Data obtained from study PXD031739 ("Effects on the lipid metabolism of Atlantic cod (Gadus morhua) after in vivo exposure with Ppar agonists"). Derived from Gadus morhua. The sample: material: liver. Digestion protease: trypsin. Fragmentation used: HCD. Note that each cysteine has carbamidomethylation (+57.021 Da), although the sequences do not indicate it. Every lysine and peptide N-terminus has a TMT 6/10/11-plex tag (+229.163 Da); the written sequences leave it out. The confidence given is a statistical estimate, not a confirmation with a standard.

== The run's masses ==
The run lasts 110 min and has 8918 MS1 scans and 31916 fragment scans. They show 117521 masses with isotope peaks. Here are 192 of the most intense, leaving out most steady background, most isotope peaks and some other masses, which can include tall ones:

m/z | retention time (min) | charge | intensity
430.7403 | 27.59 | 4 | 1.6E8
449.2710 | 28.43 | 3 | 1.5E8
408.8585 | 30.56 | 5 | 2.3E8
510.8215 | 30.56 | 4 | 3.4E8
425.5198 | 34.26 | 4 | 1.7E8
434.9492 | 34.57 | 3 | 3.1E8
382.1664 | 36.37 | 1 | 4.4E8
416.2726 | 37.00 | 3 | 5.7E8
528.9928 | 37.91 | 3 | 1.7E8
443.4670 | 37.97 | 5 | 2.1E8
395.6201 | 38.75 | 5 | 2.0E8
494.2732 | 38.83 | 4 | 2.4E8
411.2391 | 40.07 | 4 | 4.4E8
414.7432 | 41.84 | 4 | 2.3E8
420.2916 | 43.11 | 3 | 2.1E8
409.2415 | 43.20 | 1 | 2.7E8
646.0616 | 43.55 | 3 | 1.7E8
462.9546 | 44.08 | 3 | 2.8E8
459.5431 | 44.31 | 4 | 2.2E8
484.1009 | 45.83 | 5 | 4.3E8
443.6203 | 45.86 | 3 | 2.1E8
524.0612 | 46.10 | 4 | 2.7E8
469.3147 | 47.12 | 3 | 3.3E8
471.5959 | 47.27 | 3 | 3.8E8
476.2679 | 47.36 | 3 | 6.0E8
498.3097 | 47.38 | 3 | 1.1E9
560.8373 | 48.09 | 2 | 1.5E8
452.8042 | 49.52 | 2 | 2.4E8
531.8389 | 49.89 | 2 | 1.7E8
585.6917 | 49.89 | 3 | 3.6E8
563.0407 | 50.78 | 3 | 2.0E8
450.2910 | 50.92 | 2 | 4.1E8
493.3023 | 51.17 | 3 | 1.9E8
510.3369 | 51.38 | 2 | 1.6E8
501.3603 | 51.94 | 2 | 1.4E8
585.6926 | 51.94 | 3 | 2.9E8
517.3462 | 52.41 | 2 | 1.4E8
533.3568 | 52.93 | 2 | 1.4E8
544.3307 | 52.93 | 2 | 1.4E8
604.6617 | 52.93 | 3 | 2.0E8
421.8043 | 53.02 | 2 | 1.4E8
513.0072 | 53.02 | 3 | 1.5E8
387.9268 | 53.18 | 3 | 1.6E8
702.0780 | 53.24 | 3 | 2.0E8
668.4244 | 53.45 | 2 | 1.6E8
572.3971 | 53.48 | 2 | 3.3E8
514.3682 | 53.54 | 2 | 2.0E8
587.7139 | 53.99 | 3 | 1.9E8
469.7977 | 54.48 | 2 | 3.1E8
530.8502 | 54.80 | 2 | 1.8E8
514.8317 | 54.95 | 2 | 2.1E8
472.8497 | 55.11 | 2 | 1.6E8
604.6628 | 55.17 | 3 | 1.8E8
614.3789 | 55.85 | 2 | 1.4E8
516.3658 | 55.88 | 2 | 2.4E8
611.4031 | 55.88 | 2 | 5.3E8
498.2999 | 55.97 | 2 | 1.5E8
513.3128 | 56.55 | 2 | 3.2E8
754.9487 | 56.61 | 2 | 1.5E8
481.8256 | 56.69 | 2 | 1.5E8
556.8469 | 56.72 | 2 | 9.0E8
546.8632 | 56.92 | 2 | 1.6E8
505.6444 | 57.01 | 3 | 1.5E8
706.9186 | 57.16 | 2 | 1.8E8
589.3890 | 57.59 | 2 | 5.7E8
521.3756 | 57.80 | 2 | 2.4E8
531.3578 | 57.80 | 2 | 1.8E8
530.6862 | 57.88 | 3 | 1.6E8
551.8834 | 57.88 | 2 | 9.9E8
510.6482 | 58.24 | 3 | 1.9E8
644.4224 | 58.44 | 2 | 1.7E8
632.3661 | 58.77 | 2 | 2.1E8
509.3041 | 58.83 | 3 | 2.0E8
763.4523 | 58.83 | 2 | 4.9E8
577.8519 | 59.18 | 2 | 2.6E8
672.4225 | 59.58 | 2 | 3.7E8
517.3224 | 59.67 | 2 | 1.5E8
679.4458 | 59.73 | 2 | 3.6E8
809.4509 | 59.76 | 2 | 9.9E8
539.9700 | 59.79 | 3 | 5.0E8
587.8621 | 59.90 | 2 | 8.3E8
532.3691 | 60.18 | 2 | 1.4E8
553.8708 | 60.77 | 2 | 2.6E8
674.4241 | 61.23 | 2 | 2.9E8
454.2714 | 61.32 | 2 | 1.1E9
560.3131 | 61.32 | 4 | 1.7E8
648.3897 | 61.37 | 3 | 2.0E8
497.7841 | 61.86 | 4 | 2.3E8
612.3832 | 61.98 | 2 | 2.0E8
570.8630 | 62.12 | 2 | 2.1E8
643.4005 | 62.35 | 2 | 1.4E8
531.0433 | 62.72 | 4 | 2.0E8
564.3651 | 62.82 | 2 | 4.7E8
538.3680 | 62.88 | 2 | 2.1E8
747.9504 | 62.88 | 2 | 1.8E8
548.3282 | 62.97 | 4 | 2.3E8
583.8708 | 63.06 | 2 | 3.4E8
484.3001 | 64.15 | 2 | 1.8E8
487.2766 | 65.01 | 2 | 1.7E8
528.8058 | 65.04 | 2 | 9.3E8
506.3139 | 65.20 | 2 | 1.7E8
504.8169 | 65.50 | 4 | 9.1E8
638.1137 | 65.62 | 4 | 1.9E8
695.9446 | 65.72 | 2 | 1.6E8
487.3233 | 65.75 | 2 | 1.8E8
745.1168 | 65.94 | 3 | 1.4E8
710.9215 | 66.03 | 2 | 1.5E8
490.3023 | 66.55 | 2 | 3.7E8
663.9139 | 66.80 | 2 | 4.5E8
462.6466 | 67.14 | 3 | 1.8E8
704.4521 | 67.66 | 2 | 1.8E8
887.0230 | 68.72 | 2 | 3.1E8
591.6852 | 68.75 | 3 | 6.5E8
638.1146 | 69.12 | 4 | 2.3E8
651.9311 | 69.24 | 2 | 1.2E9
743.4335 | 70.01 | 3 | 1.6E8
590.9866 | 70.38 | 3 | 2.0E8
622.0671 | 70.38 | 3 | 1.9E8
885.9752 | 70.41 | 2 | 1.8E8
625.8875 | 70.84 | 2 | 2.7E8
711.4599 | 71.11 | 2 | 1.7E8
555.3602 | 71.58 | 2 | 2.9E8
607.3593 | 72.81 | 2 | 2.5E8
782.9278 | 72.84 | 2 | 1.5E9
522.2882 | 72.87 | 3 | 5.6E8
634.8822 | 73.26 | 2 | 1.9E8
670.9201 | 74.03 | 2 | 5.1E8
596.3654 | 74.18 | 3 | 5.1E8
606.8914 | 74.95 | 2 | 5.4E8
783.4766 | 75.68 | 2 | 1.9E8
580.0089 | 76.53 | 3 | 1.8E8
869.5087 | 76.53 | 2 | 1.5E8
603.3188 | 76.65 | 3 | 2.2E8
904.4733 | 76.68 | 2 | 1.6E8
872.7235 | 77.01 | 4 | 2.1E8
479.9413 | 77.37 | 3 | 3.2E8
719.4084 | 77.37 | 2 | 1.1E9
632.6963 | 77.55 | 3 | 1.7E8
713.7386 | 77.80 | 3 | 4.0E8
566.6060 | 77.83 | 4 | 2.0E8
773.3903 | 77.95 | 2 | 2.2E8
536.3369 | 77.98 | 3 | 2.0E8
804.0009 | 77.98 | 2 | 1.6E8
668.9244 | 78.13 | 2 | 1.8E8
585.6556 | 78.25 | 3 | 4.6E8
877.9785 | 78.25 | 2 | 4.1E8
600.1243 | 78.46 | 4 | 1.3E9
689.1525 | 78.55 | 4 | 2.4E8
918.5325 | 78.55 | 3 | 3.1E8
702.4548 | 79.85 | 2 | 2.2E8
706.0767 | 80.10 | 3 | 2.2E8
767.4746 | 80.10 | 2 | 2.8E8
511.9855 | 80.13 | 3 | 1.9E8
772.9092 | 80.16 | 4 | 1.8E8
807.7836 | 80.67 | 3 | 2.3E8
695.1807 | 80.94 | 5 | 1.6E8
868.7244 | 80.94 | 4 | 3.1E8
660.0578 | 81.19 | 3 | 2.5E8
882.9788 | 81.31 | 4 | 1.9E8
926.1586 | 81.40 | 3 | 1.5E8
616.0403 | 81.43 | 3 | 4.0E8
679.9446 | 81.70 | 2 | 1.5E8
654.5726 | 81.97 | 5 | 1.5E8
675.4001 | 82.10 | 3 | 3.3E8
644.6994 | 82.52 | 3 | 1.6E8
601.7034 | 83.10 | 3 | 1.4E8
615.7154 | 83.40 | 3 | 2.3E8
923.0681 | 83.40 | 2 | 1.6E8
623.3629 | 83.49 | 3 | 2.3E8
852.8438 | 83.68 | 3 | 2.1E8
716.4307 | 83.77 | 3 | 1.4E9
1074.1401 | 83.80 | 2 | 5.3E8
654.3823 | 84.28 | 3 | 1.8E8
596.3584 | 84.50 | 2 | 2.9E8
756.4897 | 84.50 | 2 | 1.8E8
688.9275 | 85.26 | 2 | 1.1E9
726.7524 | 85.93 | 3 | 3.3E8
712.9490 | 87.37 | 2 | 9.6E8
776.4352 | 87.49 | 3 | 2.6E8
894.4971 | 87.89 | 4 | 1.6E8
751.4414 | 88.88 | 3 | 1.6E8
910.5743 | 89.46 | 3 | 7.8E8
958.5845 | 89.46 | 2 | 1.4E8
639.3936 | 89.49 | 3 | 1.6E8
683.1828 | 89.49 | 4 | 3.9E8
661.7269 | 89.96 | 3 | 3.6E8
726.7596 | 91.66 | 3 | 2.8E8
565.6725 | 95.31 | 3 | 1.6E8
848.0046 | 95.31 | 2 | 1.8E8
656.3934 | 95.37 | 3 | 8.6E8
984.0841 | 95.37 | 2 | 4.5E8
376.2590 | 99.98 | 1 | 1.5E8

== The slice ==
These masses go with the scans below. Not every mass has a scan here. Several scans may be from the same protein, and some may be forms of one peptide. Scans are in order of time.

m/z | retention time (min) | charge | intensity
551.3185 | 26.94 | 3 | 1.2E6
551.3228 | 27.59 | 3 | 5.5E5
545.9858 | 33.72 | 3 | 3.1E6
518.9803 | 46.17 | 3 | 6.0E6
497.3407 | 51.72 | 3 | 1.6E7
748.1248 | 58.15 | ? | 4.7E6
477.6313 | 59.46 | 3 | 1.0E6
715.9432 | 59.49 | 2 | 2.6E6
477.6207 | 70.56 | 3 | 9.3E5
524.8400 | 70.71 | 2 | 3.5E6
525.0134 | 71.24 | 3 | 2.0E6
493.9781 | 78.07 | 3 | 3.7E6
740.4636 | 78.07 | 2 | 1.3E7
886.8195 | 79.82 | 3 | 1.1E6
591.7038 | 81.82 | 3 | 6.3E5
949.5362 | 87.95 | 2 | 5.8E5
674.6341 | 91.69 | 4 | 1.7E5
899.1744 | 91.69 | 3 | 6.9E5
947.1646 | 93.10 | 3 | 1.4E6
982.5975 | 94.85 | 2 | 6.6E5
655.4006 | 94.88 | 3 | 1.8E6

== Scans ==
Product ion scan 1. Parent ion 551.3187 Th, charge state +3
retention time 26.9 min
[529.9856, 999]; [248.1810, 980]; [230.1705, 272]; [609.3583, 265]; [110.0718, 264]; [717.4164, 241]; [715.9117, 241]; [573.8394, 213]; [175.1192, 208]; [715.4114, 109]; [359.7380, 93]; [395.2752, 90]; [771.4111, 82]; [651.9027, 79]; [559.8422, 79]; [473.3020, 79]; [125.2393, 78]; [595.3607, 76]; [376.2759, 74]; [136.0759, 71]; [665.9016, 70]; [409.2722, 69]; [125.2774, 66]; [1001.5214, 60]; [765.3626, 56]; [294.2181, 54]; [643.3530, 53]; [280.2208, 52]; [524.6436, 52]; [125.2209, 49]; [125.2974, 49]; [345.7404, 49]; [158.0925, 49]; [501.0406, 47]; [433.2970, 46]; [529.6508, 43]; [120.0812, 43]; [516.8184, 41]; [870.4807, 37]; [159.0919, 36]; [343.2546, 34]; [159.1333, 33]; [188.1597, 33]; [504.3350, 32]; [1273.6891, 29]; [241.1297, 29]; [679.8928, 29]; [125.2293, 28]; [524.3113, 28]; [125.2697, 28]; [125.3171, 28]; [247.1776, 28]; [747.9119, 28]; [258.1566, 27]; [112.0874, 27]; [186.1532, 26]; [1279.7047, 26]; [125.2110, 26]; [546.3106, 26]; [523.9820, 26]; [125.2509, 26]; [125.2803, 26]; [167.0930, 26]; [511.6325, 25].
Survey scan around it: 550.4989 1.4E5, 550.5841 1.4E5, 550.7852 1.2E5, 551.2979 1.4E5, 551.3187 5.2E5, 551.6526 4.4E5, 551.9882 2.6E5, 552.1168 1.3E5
Match: KMVQSNAIM[Oxidation]R
Match confidence: 99%
Close rivals: none in contention
Ion assignments: 529.99: prec-CH4SO 3+ | 230.17: whole tag | 609.36: b7 2+ | 573.84: b6 2+ | 175.12: y1 | 359.74: b2 2+ | 771.41: y7-CH4SO | 473.30: b4 2+ | 665.90: b8 2+ | 409.27: b3 2+ | 1001.52: y9-CH4SO | 294.22: b1 2+ | 643.35: y6-CH4SO | 158.09: y1-NH3 | 516.82: b5 2+ | 870.48: y8-CH4SO | 258.16: y2-CH4SO | 112.09: immonium R-NH3

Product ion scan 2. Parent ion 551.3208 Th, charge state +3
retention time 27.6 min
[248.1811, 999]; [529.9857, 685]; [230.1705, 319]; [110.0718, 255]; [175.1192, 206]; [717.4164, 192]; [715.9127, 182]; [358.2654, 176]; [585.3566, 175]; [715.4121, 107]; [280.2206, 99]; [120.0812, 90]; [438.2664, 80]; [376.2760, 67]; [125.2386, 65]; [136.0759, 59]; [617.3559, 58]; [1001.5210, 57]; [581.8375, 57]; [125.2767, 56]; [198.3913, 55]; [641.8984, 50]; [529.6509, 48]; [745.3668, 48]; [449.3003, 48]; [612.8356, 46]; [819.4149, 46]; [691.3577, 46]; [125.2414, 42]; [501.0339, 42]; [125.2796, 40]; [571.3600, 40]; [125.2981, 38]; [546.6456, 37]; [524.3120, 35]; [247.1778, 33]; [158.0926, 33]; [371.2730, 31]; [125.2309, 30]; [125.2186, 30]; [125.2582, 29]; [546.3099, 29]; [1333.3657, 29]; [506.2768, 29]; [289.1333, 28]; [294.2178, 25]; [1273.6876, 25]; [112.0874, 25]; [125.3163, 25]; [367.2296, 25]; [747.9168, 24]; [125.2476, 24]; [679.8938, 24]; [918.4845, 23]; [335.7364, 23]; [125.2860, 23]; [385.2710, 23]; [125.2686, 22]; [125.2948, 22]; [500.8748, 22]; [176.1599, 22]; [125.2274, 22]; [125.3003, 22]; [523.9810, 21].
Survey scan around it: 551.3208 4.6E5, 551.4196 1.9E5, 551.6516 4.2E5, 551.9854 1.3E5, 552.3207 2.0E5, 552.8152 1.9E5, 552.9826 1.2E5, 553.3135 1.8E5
Match: KM[Oxidation]VQSNAIMR
Match confidence: 90%
Close rivals: none in contention
Ion assignments: 529.99: prec-CH4SO 3+ | 230.17: whole tag | 175.12: y1 | 617.36: b7 2+ | 1001.52: y9-CH4SO | 581.84: b6 2+ | 819.41: y7 | 691.36: y6 | 158.09: y1-NH3 | 289.13: y2-NH3 | 294.22: b1 2+ | 112.09: immonium R-NH3 | 918.48: y8

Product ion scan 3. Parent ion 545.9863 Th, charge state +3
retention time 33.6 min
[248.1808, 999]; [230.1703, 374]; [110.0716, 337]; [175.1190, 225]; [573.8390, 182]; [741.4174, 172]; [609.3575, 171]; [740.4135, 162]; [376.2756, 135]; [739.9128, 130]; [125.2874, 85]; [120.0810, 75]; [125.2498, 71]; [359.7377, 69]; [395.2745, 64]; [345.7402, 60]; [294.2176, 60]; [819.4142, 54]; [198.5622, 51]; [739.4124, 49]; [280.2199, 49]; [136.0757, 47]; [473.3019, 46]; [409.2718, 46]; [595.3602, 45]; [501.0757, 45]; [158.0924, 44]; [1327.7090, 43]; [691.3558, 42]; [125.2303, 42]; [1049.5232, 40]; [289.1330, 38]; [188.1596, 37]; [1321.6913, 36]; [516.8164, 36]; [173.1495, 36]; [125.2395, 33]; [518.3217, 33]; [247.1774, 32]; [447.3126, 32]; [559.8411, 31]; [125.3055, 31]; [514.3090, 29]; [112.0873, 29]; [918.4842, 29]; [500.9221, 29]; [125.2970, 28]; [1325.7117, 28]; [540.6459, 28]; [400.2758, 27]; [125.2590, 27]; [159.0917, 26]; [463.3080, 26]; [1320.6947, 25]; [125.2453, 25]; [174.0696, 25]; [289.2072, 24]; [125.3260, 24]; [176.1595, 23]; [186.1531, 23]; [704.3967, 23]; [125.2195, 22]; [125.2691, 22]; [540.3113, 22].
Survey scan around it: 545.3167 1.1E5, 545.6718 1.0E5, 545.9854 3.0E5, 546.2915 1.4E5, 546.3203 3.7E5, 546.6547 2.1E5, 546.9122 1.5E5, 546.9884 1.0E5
Compared with scan 1, this peptide measures about 16.00 Da lighter. The peaks in common include that scan's b1 2+, b2 2+, b3 2+, b4 2+, b5 2+, b6 2+, b7 2+ and y1.
Match: KMVQSNAIMR
Match confidence: 99%
Close rivals: none in contention
Ion assignments: 230.17: whole tag | 175.12: y1 | 573.84: b6 2+ | 609.36: b7 2+ | 359.74: b2 2+ | 294.22: b1 2+ | 819.41: y7 | 473.30: b4 2+ | 409.27: b3 2+ | 158.09: y1-NH3 | 691.36: y6 | 1049.52: y9 | 289.13: y2-NH3 | 516.82: b5 2+ | 112.09: immonium R-NH3 | 918.48: y8 | 540.65: prec-NH3 3+ isotope | 540.31: prec-NH3 3+

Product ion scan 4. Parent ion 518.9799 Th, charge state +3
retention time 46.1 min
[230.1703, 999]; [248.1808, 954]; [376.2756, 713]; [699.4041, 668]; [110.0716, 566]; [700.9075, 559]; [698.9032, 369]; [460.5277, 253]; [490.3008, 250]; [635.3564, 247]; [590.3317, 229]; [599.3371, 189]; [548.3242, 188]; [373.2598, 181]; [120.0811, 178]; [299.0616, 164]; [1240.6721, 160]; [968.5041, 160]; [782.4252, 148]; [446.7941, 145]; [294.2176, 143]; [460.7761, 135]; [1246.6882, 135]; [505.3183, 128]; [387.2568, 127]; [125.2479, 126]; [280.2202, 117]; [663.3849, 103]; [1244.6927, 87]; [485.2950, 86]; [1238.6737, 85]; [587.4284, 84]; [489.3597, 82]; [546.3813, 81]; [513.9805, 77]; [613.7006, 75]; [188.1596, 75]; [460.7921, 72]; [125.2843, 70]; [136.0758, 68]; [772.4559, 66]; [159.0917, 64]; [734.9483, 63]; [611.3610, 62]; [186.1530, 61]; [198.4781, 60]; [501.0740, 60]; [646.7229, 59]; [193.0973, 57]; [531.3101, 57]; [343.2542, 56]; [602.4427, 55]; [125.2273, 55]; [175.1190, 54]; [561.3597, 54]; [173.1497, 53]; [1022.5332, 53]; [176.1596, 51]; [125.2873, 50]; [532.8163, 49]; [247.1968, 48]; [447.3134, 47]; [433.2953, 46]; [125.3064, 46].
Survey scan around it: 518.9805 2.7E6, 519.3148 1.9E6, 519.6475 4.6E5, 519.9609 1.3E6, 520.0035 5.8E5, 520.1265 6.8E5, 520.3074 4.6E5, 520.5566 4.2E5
Match: KWFSGDK
Match confidence: 99%
Close rivals: none in contention
Ion assignments: 230.17: whole tag | 376.28: y1 | 635.36: y4 | 590.33: b6 2+ | 548.32: y3 | 120.08: immonium F | 968.50: y6 | 782.43: y5 | 294.22: b1 2+ | 387.26: b2 2+ | 587.43: b1 | 460.79: b3 2+ | 159.09: immonium W | 532.82: b5 2+

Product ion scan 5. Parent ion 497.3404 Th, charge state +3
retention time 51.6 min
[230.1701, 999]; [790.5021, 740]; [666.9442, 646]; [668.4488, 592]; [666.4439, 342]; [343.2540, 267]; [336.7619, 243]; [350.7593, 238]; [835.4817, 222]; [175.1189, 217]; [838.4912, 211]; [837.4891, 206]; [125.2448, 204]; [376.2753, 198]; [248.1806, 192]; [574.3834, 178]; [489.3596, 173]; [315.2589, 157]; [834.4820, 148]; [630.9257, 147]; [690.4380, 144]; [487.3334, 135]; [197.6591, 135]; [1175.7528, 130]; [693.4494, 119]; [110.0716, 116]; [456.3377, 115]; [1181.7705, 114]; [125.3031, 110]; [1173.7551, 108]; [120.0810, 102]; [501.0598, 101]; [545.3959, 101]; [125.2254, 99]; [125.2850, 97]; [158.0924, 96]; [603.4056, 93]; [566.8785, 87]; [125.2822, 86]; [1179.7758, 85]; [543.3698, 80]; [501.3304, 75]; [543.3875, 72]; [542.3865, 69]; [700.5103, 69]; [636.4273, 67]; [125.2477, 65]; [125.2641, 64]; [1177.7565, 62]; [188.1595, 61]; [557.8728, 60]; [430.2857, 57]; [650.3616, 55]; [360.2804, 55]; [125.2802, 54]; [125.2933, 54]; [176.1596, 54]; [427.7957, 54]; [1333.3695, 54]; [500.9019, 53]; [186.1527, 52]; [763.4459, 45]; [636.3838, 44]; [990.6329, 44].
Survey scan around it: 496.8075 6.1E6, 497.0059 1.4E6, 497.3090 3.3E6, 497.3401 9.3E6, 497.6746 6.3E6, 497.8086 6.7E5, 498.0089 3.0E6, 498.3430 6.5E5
Match: LKPGFLK
Match confidence: 99%
Close rivals: none in contention
Ion assignments: 230.17: whole tag | 790.50: y5 | 343.25: b1 | 350.76: b2 2+ | 376.28: y1 | 574.38: y6 2+ | 489.36: y2 | 315.26: a1 | 693.45: y4 | 120.08: immonium F | 501.33: b5 2+ | 700.51: b2 | 636.43: y3 | 557.87: b6 2+ | 427.80: b4 2+

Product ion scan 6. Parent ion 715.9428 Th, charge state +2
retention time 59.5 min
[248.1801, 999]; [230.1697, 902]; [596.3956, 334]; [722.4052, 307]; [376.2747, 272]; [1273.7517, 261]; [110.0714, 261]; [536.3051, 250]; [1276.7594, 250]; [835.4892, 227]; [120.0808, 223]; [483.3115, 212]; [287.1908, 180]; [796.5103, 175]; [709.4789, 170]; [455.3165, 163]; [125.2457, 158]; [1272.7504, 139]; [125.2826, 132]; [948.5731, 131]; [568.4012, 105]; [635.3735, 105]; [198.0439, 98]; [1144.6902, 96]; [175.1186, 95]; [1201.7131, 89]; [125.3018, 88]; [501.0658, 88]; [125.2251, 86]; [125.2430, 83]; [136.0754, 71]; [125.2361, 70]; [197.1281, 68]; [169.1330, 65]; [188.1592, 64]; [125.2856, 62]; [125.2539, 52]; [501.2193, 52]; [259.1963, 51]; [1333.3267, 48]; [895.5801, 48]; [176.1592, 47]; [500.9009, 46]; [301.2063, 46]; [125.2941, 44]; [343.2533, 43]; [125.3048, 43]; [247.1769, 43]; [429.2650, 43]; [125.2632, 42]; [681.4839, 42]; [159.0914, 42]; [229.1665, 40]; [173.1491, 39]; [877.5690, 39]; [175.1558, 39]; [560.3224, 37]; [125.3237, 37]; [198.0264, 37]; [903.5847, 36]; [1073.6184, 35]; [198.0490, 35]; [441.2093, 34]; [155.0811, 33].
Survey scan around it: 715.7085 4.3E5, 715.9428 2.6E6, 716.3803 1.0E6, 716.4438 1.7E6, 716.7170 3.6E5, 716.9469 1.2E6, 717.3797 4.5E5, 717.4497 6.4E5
Match: GPVLLSVCK
Match confidence: 99%
Close rivals: none in contention
Ion assignments: 230.17: whole tag | 596.40: b4 | 722.41: y4 | 376.27: y1 | 536.31: y2 | 835.49: y5 | 483.31: b3 | 287.19: b1 | 796.51: b6 | 709.48: b5 | 455.32: a3 | 948.57: y6 | 568.40: a4 | 635.37: y3 | 1144.69: y8 | 259.20: a1 | 895.58: b7 | 681.48: a5 | 877.57: b7-H2O

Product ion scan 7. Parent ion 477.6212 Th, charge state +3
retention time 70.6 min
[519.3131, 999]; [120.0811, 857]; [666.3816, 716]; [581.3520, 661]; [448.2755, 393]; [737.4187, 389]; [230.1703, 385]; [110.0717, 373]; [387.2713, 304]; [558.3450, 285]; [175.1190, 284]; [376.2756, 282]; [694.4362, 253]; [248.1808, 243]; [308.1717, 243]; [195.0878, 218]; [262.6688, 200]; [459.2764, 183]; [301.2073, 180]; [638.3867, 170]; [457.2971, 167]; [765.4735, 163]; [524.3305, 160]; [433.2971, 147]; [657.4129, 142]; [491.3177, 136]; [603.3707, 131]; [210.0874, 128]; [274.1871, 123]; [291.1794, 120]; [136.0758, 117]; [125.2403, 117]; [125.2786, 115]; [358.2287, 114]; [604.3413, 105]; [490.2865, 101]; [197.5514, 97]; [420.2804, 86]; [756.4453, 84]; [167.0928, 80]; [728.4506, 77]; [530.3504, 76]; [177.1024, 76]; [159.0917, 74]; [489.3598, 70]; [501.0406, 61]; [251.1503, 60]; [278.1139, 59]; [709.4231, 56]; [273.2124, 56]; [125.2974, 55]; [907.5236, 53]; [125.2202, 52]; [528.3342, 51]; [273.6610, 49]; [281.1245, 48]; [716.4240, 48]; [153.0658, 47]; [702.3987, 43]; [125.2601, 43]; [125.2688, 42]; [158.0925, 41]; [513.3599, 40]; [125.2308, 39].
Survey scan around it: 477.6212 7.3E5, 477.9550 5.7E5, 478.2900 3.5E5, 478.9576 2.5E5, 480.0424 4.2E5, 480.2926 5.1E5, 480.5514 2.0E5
Match: AFAFALGHLVR
Match confidence: 99%
Close rivals: none in contention
Ion assignments: 519.31: b3 | 120.08: immonium F | 666.38: b4 | 581.35: y5 | 448.28: b2 | 737.42: b5 | 230.17: whole tag | 110.07: immonium H | 387.27: y3 | 175.12: y1 | 694.44: y6 | 308.17: internal LGH | 195.09: internal GH | 262.67: y4 2+ | 301.21: b1 | 638.39: a4 | 765.47: y7 | 524.33: y4 | 491.32: a3 | 274.19: y2 | 291.18: y5 2+ | 420.28: a2 | 167.09: internal GH-CO | 251.15: internal HL | 709.42: a5 | 273.21: a1 | 907.52: b7 | 158.09: y1-NH3

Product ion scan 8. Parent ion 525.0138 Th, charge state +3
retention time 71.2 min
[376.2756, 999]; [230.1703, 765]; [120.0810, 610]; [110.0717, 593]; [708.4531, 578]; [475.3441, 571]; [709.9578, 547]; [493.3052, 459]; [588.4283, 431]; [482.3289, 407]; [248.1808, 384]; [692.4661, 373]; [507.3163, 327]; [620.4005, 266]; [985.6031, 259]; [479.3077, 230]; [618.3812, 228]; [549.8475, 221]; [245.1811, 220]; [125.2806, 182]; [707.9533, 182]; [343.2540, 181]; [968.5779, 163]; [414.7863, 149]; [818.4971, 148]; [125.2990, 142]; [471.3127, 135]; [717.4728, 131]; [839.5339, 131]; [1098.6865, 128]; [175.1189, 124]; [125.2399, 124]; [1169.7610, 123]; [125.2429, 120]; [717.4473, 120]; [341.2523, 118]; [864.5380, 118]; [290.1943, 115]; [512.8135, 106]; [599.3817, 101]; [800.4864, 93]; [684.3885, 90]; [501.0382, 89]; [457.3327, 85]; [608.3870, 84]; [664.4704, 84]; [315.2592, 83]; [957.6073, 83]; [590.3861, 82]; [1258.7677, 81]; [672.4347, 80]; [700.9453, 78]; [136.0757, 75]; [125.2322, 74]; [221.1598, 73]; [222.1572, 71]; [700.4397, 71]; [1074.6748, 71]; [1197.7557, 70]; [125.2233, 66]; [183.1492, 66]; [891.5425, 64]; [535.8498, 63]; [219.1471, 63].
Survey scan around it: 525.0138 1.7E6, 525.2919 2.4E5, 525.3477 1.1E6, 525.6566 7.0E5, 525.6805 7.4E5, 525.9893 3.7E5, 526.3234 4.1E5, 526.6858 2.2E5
Match: LRPLFELVK
Match confidence: 99%
Close rivals: none in contention
Ion assignments: 376.28: y1 | 230.17: whole tag | 120.08: immonium F | 475.34: y2 | 493.31: b6 2+ | 588.43: y3 | 482.33: b2-NH3 | 692.47: b4-NH3 | 985.60: b6 | 549.85: b7 2+ | 343.25: b1 | 968.58: b6-NH3 | 717.47: y4 | 839.53: b5-NH3 | 1098.69: b7 | 1169.76: a8 | 864.54: y5 | 290.19: b3-NH3 2+ | 599.38: b8 2+ | 457.33: y2-H2O | 315.26: a1 | 957.61: a6 | 700.44: y4-NH3 | 1074.67: y7 | 1197.76: b8
Probably co-isolated: IAGFVTHLMK (3+, m/z 525.65): 471.31: b3 | 507.32: y2 | 618.38: b4 | 620.40: y3 | 717.45: b5 | 818.50: b6

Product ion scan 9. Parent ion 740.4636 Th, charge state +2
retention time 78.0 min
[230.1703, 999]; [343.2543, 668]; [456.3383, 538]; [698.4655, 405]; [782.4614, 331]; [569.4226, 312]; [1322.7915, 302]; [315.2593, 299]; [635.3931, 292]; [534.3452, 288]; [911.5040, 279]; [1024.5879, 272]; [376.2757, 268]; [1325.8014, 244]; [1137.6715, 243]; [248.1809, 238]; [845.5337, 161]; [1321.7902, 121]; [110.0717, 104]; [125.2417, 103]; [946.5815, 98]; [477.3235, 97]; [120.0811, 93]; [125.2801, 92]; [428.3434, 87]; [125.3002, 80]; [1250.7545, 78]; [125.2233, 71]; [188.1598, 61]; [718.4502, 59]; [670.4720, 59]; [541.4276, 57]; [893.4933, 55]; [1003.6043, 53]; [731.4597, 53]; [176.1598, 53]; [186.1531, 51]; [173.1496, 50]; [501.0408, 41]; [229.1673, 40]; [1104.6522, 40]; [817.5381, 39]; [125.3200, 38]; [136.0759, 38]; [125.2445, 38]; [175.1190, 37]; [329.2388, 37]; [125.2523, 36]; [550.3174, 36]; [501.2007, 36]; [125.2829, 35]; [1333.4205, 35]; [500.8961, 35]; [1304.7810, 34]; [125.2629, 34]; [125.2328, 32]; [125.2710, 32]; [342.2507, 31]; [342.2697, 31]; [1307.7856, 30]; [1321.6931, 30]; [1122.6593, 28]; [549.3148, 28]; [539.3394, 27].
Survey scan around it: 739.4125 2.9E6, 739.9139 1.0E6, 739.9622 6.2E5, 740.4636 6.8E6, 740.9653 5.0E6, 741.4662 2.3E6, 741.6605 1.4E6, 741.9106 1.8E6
Match: LLLEFTGTK
Match confidence: 99%
Close rivals: none in contention
Ion assignments: 230.17: whole tag | 343.25: b1 | 456.34: b2 | 698.47: b4 | 782.46: y5 | 569.42: b3 | 315.26: a1 | 635.39: y4 | 534.35: y3 | 911.50: y6 | 1024.59: y7 | 376.28: y1 | 1137.67: y8 | 845.53: b5 | 946.58: b6 | 477.32: y2 | 120.08: immonium F | 428.34: a2 | 670.47: a4 | 541.43: a3 | 893.49: y6-H2O | 1003.60: b7 | 731.46: prec-H2O 2+ | 1104.65: b8 | 817.54: a5

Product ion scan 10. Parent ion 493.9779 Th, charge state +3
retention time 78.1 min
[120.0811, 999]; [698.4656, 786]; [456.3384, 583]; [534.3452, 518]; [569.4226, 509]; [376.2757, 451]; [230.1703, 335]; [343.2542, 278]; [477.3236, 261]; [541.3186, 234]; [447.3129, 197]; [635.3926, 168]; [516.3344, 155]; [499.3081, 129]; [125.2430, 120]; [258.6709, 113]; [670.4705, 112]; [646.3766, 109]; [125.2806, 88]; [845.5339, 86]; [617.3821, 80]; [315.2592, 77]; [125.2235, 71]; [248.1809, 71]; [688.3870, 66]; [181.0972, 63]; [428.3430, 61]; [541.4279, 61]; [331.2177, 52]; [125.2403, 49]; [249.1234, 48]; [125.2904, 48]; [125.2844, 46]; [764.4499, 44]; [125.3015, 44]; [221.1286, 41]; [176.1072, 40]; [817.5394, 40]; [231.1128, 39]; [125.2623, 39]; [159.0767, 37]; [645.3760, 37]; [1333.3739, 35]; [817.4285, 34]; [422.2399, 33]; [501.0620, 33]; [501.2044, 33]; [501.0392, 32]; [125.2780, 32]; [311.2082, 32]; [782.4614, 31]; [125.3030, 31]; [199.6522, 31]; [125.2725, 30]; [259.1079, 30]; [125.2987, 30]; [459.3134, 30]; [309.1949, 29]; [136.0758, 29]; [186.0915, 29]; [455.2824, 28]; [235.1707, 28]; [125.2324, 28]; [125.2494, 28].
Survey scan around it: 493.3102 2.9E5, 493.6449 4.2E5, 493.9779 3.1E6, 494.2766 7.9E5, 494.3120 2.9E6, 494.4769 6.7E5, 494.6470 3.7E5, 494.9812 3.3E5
The same neutral mass as scan 9, at another charge and at about the same time. Recurring here: scan 9's b3, b4, b5, y1, y2, y3, y4 and y5.
Match: LLLEFTGTK
Match confidence: 99%
Close rivals: none in contention
Ion assignments: 120.08: immonium F | 698.47: b4 | 456.34: b2 | 534.35: y3 | 569.42: b3 | 376.28: y1 | 230.17: whole tag | 343.25: b1 | 477.32: y2 | 635.39: y4 | 516.33: y3-H2O | 258.67: y3-H2O 2+ | 670.47: a4 | 845.53: b5 | 617.38: y4-H2O | 315.26: a1 | 428.34: a2 | 541.43: a3 | 249.12: internal FT | 764.45: y5-H2O | 221.13: internal FT-CO | 817.54: a5 | 231.11: internal FT-H2O | 159.08: internal TG | 782.46: y5 | 459.31: y2-H2O | 309.19: y4-H2O 2+

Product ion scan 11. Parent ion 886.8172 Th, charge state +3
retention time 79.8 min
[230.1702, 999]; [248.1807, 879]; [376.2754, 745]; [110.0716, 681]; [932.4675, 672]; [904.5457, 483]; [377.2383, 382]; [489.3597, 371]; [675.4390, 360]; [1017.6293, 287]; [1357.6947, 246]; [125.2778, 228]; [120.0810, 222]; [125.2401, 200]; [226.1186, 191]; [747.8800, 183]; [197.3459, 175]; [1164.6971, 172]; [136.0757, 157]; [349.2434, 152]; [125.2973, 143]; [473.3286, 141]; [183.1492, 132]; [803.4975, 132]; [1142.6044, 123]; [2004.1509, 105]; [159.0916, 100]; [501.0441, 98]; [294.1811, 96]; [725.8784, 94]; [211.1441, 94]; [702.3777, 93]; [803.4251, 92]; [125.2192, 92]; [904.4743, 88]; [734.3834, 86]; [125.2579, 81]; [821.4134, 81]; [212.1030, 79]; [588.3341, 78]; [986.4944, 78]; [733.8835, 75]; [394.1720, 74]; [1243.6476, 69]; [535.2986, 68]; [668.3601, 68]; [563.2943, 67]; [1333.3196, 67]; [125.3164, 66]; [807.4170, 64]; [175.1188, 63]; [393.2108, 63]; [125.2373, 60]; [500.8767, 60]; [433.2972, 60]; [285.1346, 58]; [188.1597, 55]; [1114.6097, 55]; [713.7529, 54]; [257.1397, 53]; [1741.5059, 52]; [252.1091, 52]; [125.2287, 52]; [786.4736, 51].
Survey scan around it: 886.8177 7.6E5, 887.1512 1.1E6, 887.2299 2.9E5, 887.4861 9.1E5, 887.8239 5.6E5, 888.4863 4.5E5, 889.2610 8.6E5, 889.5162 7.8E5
Match: FPNNTEPITNHFITQWLK
Match confidence: 99%
Close rivals: none in contention
Ion assignments: 230.17: whole tag | 376.28: y1 | 110.07: immonium H | 932.47: b6 | 904.55: y5 | 377.24: b1 | 489.36: y2 | 675.44: y3 | 1017.63: y6 | 1357.69: b10 | 120.08: immonium F | 747.88: b11 2+ | 1164.70: y7 | 349.24: a1 | 183.15: internal PI-CO | 803.50: y4 | 1142.60: b8 | 159.09: immonium W | 211.14: internal PI | 702.38: b4 | 803.43: b5 | 904.47: a6 | 821.41: b12 2+ | 212.10: internal PN | 588.33: b3 | 1243.65: b9 | 563.29: internal PITNH | 285.13: internal HF | 1114.61: a8 | 257.14: internal HF-CO | 252.11: internal NH | 786.47: y4-NH3

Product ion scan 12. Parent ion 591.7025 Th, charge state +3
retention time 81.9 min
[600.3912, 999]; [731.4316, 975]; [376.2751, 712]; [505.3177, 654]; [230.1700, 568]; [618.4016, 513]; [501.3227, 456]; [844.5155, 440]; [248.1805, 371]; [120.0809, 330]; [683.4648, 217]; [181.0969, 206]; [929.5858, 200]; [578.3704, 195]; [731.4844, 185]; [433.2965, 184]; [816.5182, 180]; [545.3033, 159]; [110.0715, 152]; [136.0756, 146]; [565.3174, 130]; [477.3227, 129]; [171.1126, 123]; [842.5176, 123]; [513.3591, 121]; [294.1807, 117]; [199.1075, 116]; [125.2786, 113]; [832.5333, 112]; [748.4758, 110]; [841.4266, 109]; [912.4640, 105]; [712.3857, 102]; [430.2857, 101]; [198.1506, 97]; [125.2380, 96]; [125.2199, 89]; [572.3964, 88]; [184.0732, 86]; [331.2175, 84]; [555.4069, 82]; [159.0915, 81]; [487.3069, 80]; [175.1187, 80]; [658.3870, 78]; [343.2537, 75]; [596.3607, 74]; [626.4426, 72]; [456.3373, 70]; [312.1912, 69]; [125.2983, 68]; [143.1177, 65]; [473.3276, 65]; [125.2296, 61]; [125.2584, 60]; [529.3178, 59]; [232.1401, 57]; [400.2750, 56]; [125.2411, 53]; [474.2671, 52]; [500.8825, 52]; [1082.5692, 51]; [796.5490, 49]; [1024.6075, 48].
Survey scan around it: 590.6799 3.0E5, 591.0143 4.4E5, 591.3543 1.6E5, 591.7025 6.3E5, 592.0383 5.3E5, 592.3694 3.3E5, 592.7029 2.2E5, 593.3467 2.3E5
Match: TVAVMLPTLLEK
Match confidence: 99%
Close rivals: none in contention
Ion assignments: 600.39: b4 | 731.43: b5 | 376.28: y1 | 505.32: y2 | 230.17: whole tag | 618.40: y3 | 501.32: b3 | 844.52: b6 | 181.10: internal PT-H2O | 929.59: y6 | 731.48: y4 | 816.52: a6 | 171.11: internal VA | 294.18: internal LPT-H2O | 199.11: internal PT | 832.53: y5 | 430.29: b2 | 572.40: a4 | 331.22: b1 | 487.31: y2-H2O | 312.19: internal LPT | 143.12: internal VA-CO | 473.33: a3 | 1024.61: b8-H2O

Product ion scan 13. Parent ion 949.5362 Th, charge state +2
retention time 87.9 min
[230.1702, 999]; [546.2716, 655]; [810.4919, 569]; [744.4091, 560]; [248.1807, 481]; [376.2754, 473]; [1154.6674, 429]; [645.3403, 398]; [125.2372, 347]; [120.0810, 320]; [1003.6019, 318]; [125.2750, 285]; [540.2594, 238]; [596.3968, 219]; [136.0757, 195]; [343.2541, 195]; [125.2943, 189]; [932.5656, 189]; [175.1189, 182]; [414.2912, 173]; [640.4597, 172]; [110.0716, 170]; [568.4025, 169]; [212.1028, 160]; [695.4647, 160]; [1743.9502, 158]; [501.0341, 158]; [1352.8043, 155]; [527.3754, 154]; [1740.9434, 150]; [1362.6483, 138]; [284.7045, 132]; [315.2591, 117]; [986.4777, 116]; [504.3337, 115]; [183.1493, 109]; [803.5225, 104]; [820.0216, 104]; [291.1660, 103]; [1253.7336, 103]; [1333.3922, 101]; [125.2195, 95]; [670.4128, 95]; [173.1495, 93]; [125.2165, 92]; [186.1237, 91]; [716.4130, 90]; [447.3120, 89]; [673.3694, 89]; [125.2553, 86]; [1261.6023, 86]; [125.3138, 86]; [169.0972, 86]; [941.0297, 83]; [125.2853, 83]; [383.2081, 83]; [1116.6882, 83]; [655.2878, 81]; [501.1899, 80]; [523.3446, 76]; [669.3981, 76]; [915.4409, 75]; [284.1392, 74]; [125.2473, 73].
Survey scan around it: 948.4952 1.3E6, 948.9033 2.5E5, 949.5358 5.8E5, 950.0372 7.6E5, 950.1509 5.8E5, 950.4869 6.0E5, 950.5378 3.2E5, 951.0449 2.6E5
Match: SNDVVPWVLNAVLSR
Match confidence: 90%
Close rivals: none in contention
Ion assignments: 230.17: whole tag | 546.27: b3 | 744.41: b5 | 1154.67: y10 | 645.34: b4 | 175.12: y1 | 1352.80: y12 | 1253.73: y11 | 716.41: a5 | 941.03: prec-NH3 2+ | 383.21: internal VPW

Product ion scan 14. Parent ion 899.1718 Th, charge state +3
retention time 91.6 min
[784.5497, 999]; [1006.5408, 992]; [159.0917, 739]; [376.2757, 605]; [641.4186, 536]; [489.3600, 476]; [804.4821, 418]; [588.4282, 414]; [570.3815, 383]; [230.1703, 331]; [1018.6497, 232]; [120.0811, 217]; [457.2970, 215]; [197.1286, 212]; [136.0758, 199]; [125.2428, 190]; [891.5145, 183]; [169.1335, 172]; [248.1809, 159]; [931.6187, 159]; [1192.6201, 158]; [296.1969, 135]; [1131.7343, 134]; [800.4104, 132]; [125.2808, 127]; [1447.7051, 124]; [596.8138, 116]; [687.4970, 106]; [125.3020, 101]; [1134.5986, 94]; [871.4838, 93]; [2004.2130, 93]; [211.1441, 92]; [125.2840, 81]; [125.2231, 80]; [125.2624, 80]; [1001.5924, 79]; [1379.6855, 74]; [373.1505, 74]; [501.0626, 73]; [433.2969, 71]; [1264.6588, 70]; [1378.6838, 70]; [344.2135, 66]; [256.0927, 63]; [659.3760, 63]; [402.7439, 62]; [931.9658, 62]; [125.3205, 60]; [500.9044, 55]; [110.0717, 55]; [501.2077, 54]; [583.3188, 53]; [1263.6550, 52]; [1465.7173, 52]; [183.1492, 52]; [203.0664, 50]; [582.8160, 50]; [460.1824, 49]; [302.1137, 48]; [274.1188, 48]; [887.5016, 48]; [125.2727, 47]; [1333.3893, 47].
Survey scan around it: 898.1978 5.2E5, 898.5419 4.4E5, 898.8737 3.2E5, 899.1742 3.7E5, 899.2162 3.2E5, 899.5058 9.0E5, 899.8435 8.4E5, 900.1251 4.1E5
Match: NLIAYSDWADSVISFPVVIK
Match confidence: 99%
Close rivals: none in contention
Ion assignments: 784.55: y5 | 1006.54: b7 | 159.09: immonium W | 376.28: y1 | 641.42: b4 | 489.36: y2 | 804.48: b5 | 588.43: y3 | 570.38: b3 | 230.17: whole tag | 1018.65: y7 | 120.08: immonium F | 457.30: b2 | 197.13: internal PV | 136.08: immonium Y | 891.51: b6 | 169.13: internal PV-CO | 931.62: y6 | 1192.62: b8 | 296.20: internal PVV | 1131.73: y8 | 1447.71: b11-H2O | 687.50: y4 | 1379.69: b10 isotope | 373.15: internal DWA | 1264.66: b9 isotope | 1378.68: b10 | 344.21: b1 | 1263.66: b9 | 1465.72: b11 | 203.07: internal SD | 460.18: internal SDWA | 302.11: internal DW | 274.12: internal DW-CO

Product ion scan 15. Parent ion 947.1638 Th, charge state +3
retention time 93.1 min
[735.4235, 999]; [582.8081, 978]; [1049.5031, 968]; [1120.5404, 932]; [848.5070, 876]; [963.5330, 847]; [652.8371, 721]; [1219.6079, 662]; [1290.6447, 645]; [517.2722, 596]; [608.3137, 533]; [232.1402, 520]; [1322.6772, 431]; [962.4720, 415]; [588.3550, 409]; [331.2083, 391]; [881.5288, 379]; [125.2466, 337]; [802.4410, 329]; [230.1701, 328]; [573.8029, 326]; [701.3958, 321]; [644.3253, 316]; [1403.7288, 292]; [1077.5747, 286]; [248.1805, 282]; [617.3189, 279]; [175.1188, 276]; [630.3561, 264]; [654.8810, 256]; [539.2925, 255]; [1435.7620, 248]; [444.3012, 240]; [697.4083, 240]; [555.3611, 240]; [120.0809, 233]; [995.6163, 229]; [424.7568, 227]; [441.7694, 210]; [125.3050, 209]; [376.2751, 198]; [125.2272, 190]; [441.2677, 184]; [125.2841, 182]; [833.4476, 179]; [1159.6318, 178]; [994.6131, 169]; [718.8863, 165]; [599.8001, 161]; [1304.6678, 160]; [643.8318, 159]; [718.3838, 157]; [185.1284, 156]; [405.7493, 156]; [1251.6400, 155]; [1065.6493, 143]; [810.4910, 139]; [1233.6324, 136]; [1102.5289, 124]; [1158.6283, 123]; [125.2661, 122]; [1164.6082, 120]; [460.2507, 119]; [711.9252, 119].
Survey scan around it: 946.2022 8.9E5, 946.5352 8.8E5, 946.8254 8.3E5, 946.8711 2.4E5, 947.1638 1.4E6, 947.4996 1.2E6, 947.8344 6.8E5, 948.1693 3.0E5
Match: TIGSFLDNSSALLAVASCTALGEVGR with an M+1 precursor
Match confidence: 99%
Close rivals: none in contention
Ion assignments: 735.42: b5 | 1049.50: y10 | 1120.54: y11 | 848.51: b6 | 963.53: b7 | 1219.61: y12 | 1290.64: y13 | 517.27: y5 | 232.14: y2 | 1322.68: b11 | 962.47: y9 | 588.36: b4 | 331.21: y3 | 802.44: y8 | 230.17: whole tag | 701.40: y7 | 1403.73: y14 | 1077.57: b8 | 175.12: y1 | 630.36: y6 | 1435.76: b12 | 444.30: b2 | 120.08: immonium F | 1304.67: b11-H2O | 185.13: internal AL | 1251.64: b10 | 1233.63: b10-H2O | 1102.53: y11-H2O | 1164.61: b9 | 460.25: y4

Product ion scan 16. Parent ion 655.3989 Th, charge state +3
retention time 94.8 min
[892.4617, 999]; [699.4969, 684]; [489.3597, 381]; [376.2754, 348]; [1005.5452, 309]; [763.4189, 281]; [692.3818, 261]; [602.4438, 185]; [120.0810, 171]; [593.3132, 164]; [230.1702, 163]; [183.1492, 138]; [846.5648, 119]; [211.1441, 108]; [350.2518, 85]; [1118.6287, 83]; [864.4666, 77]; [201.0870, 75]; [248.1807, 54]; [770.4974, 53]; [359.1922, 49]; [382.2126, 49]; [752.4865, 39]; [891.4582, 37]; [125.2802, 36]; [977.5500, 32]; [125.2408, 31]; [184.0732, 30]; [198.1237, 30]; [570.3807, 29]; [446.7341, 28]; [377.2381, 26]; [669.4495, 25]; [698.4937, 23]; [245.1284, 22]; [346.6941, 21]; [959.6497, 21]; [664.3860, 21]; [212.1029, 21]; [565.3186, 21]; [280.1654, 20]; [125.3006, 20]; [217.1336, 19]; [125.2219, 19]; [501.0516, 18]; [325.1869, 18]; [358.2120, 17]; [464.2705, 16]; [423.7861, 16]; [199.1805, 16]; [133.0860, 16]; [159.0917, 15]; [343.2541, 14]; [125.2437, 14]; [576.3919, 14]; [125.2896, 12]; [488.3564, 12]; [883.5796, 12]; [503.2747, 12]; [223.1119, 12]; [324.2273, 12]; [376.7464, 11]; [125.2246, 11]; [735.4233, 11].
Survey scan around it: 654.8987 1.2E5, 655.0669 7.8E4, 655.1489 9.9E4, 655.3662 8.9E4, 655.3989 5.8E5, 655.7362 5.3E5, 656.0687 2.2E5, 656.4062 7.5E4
Match: FSEVAEILFPLIK
Match confidence: 99%
Close rivals: none in contention
Ion assignments: 892.46: b6 | 699.50: y4 | 489.36: y2 | 376.28: y1 | 1005.55: b7 | 763.42: b5 | 692.38: b4 | 602.44: y3 | 120.08: immonium F | 593.31: b3 | 230.17: whole tag | 183.15: internal PL-CO | 846.56: y5 | 211.14: internal PL | 350.25: y4 2+ | 1118.63: b8 | 864.47: a6 | 201.09: internal AE | 977.55: a7 | 377.24: b1 | 245.13: internal FP | 959.65: y6 | 664.39: a4 | 565.32: a3 | 217.13: internal FP-CO | 358.21: internal LFP | 464.27: b2 | 423.79: y5 2+ | 324.23: internal PLI | 735.42: a5

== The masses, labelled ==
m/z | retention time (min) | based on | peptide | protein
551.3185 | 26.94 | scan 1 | KMVQSNAIM[Oxidation]R | glutathione transferase (A0A8C5A3E1)
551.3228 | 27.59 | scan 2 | KM[Oxidation]VQSNAIMR | glutathione transferase (A0A8C5A3E1)
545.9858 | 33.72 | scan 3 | KMVQSNAIMR | glutathione transferase (A0A8C5A3E1)
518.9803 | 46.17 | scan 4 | KWFSGDK | glutathione transferase (A0A8C5A3E1)
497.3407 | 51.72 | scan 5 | LKPGFLK | glutathione transferase (A0A8C5A3E1)
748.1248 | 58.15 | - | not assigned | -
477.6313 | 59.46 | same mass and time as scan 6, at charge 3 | GPVLLSVCK | c7a
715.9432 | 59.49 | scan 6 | GPVLLSVCK | c7a
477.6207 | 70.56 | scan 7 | AFAFALGHLVR | ecpas
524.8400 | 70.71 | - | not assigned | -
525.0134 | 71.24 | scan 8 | LRPLFELVK | c7a
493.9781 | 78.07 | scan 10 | LLLEFTGTK | glutathione transferase (A0A8C5A3E1)
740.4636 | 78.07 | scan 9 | LLLEFTGTK | glutathione transferase (A0A8C5A3E1)
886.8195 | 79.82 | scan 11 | FPNNTEPITNHFITQWLK | IPO7
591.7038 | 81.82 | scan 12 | TVAVMLPTLLEK | ecpas
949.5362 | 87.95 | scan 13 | SNDVVPWVLNAVLSR | ecpas
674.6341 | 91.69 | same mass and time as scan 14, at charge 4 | NLIAYSDWADSVISFPVVIK | c7a
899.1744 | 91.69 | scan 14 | NLIAYSDWADSVISFPVVIK | c7a
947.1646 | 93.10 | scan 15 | TIGSFLDNSSALLAVASCTALGEVGR with an M+1 precursor | ecpas
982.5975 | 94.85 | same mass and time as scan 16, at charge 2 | FSEVAEILFPLIK | ecpas
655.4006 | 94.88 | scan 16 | FSEVAEILFPLIK | ecpas

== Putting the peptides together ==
- Scans 1, 2, 3, 4, 5, 9 and 10: 4 peptides of glutathione transferase (LOC115553606, A0A8C5A3E1). These scans cover residues 19-27, 69-78, 122-128 and 145-151 of its 238 residues.
- Scans 6, 8 and 14: 3 peptides of Complement component C7 (c7a, A0A8C5ATB1). These scans cover residues 426-445, 448-456 and 758-766 of its 868 residues.
- Scans 7, 12, 13, 15 and 16: 5 peptides of Ecm29 proteasome adaptor and scaffold (ecpas, A0A8C4Z662). These scans cover residues 788-813, 926-940, 1240-1251, 1409-1419 and 1644-1656 of its 1841 residues.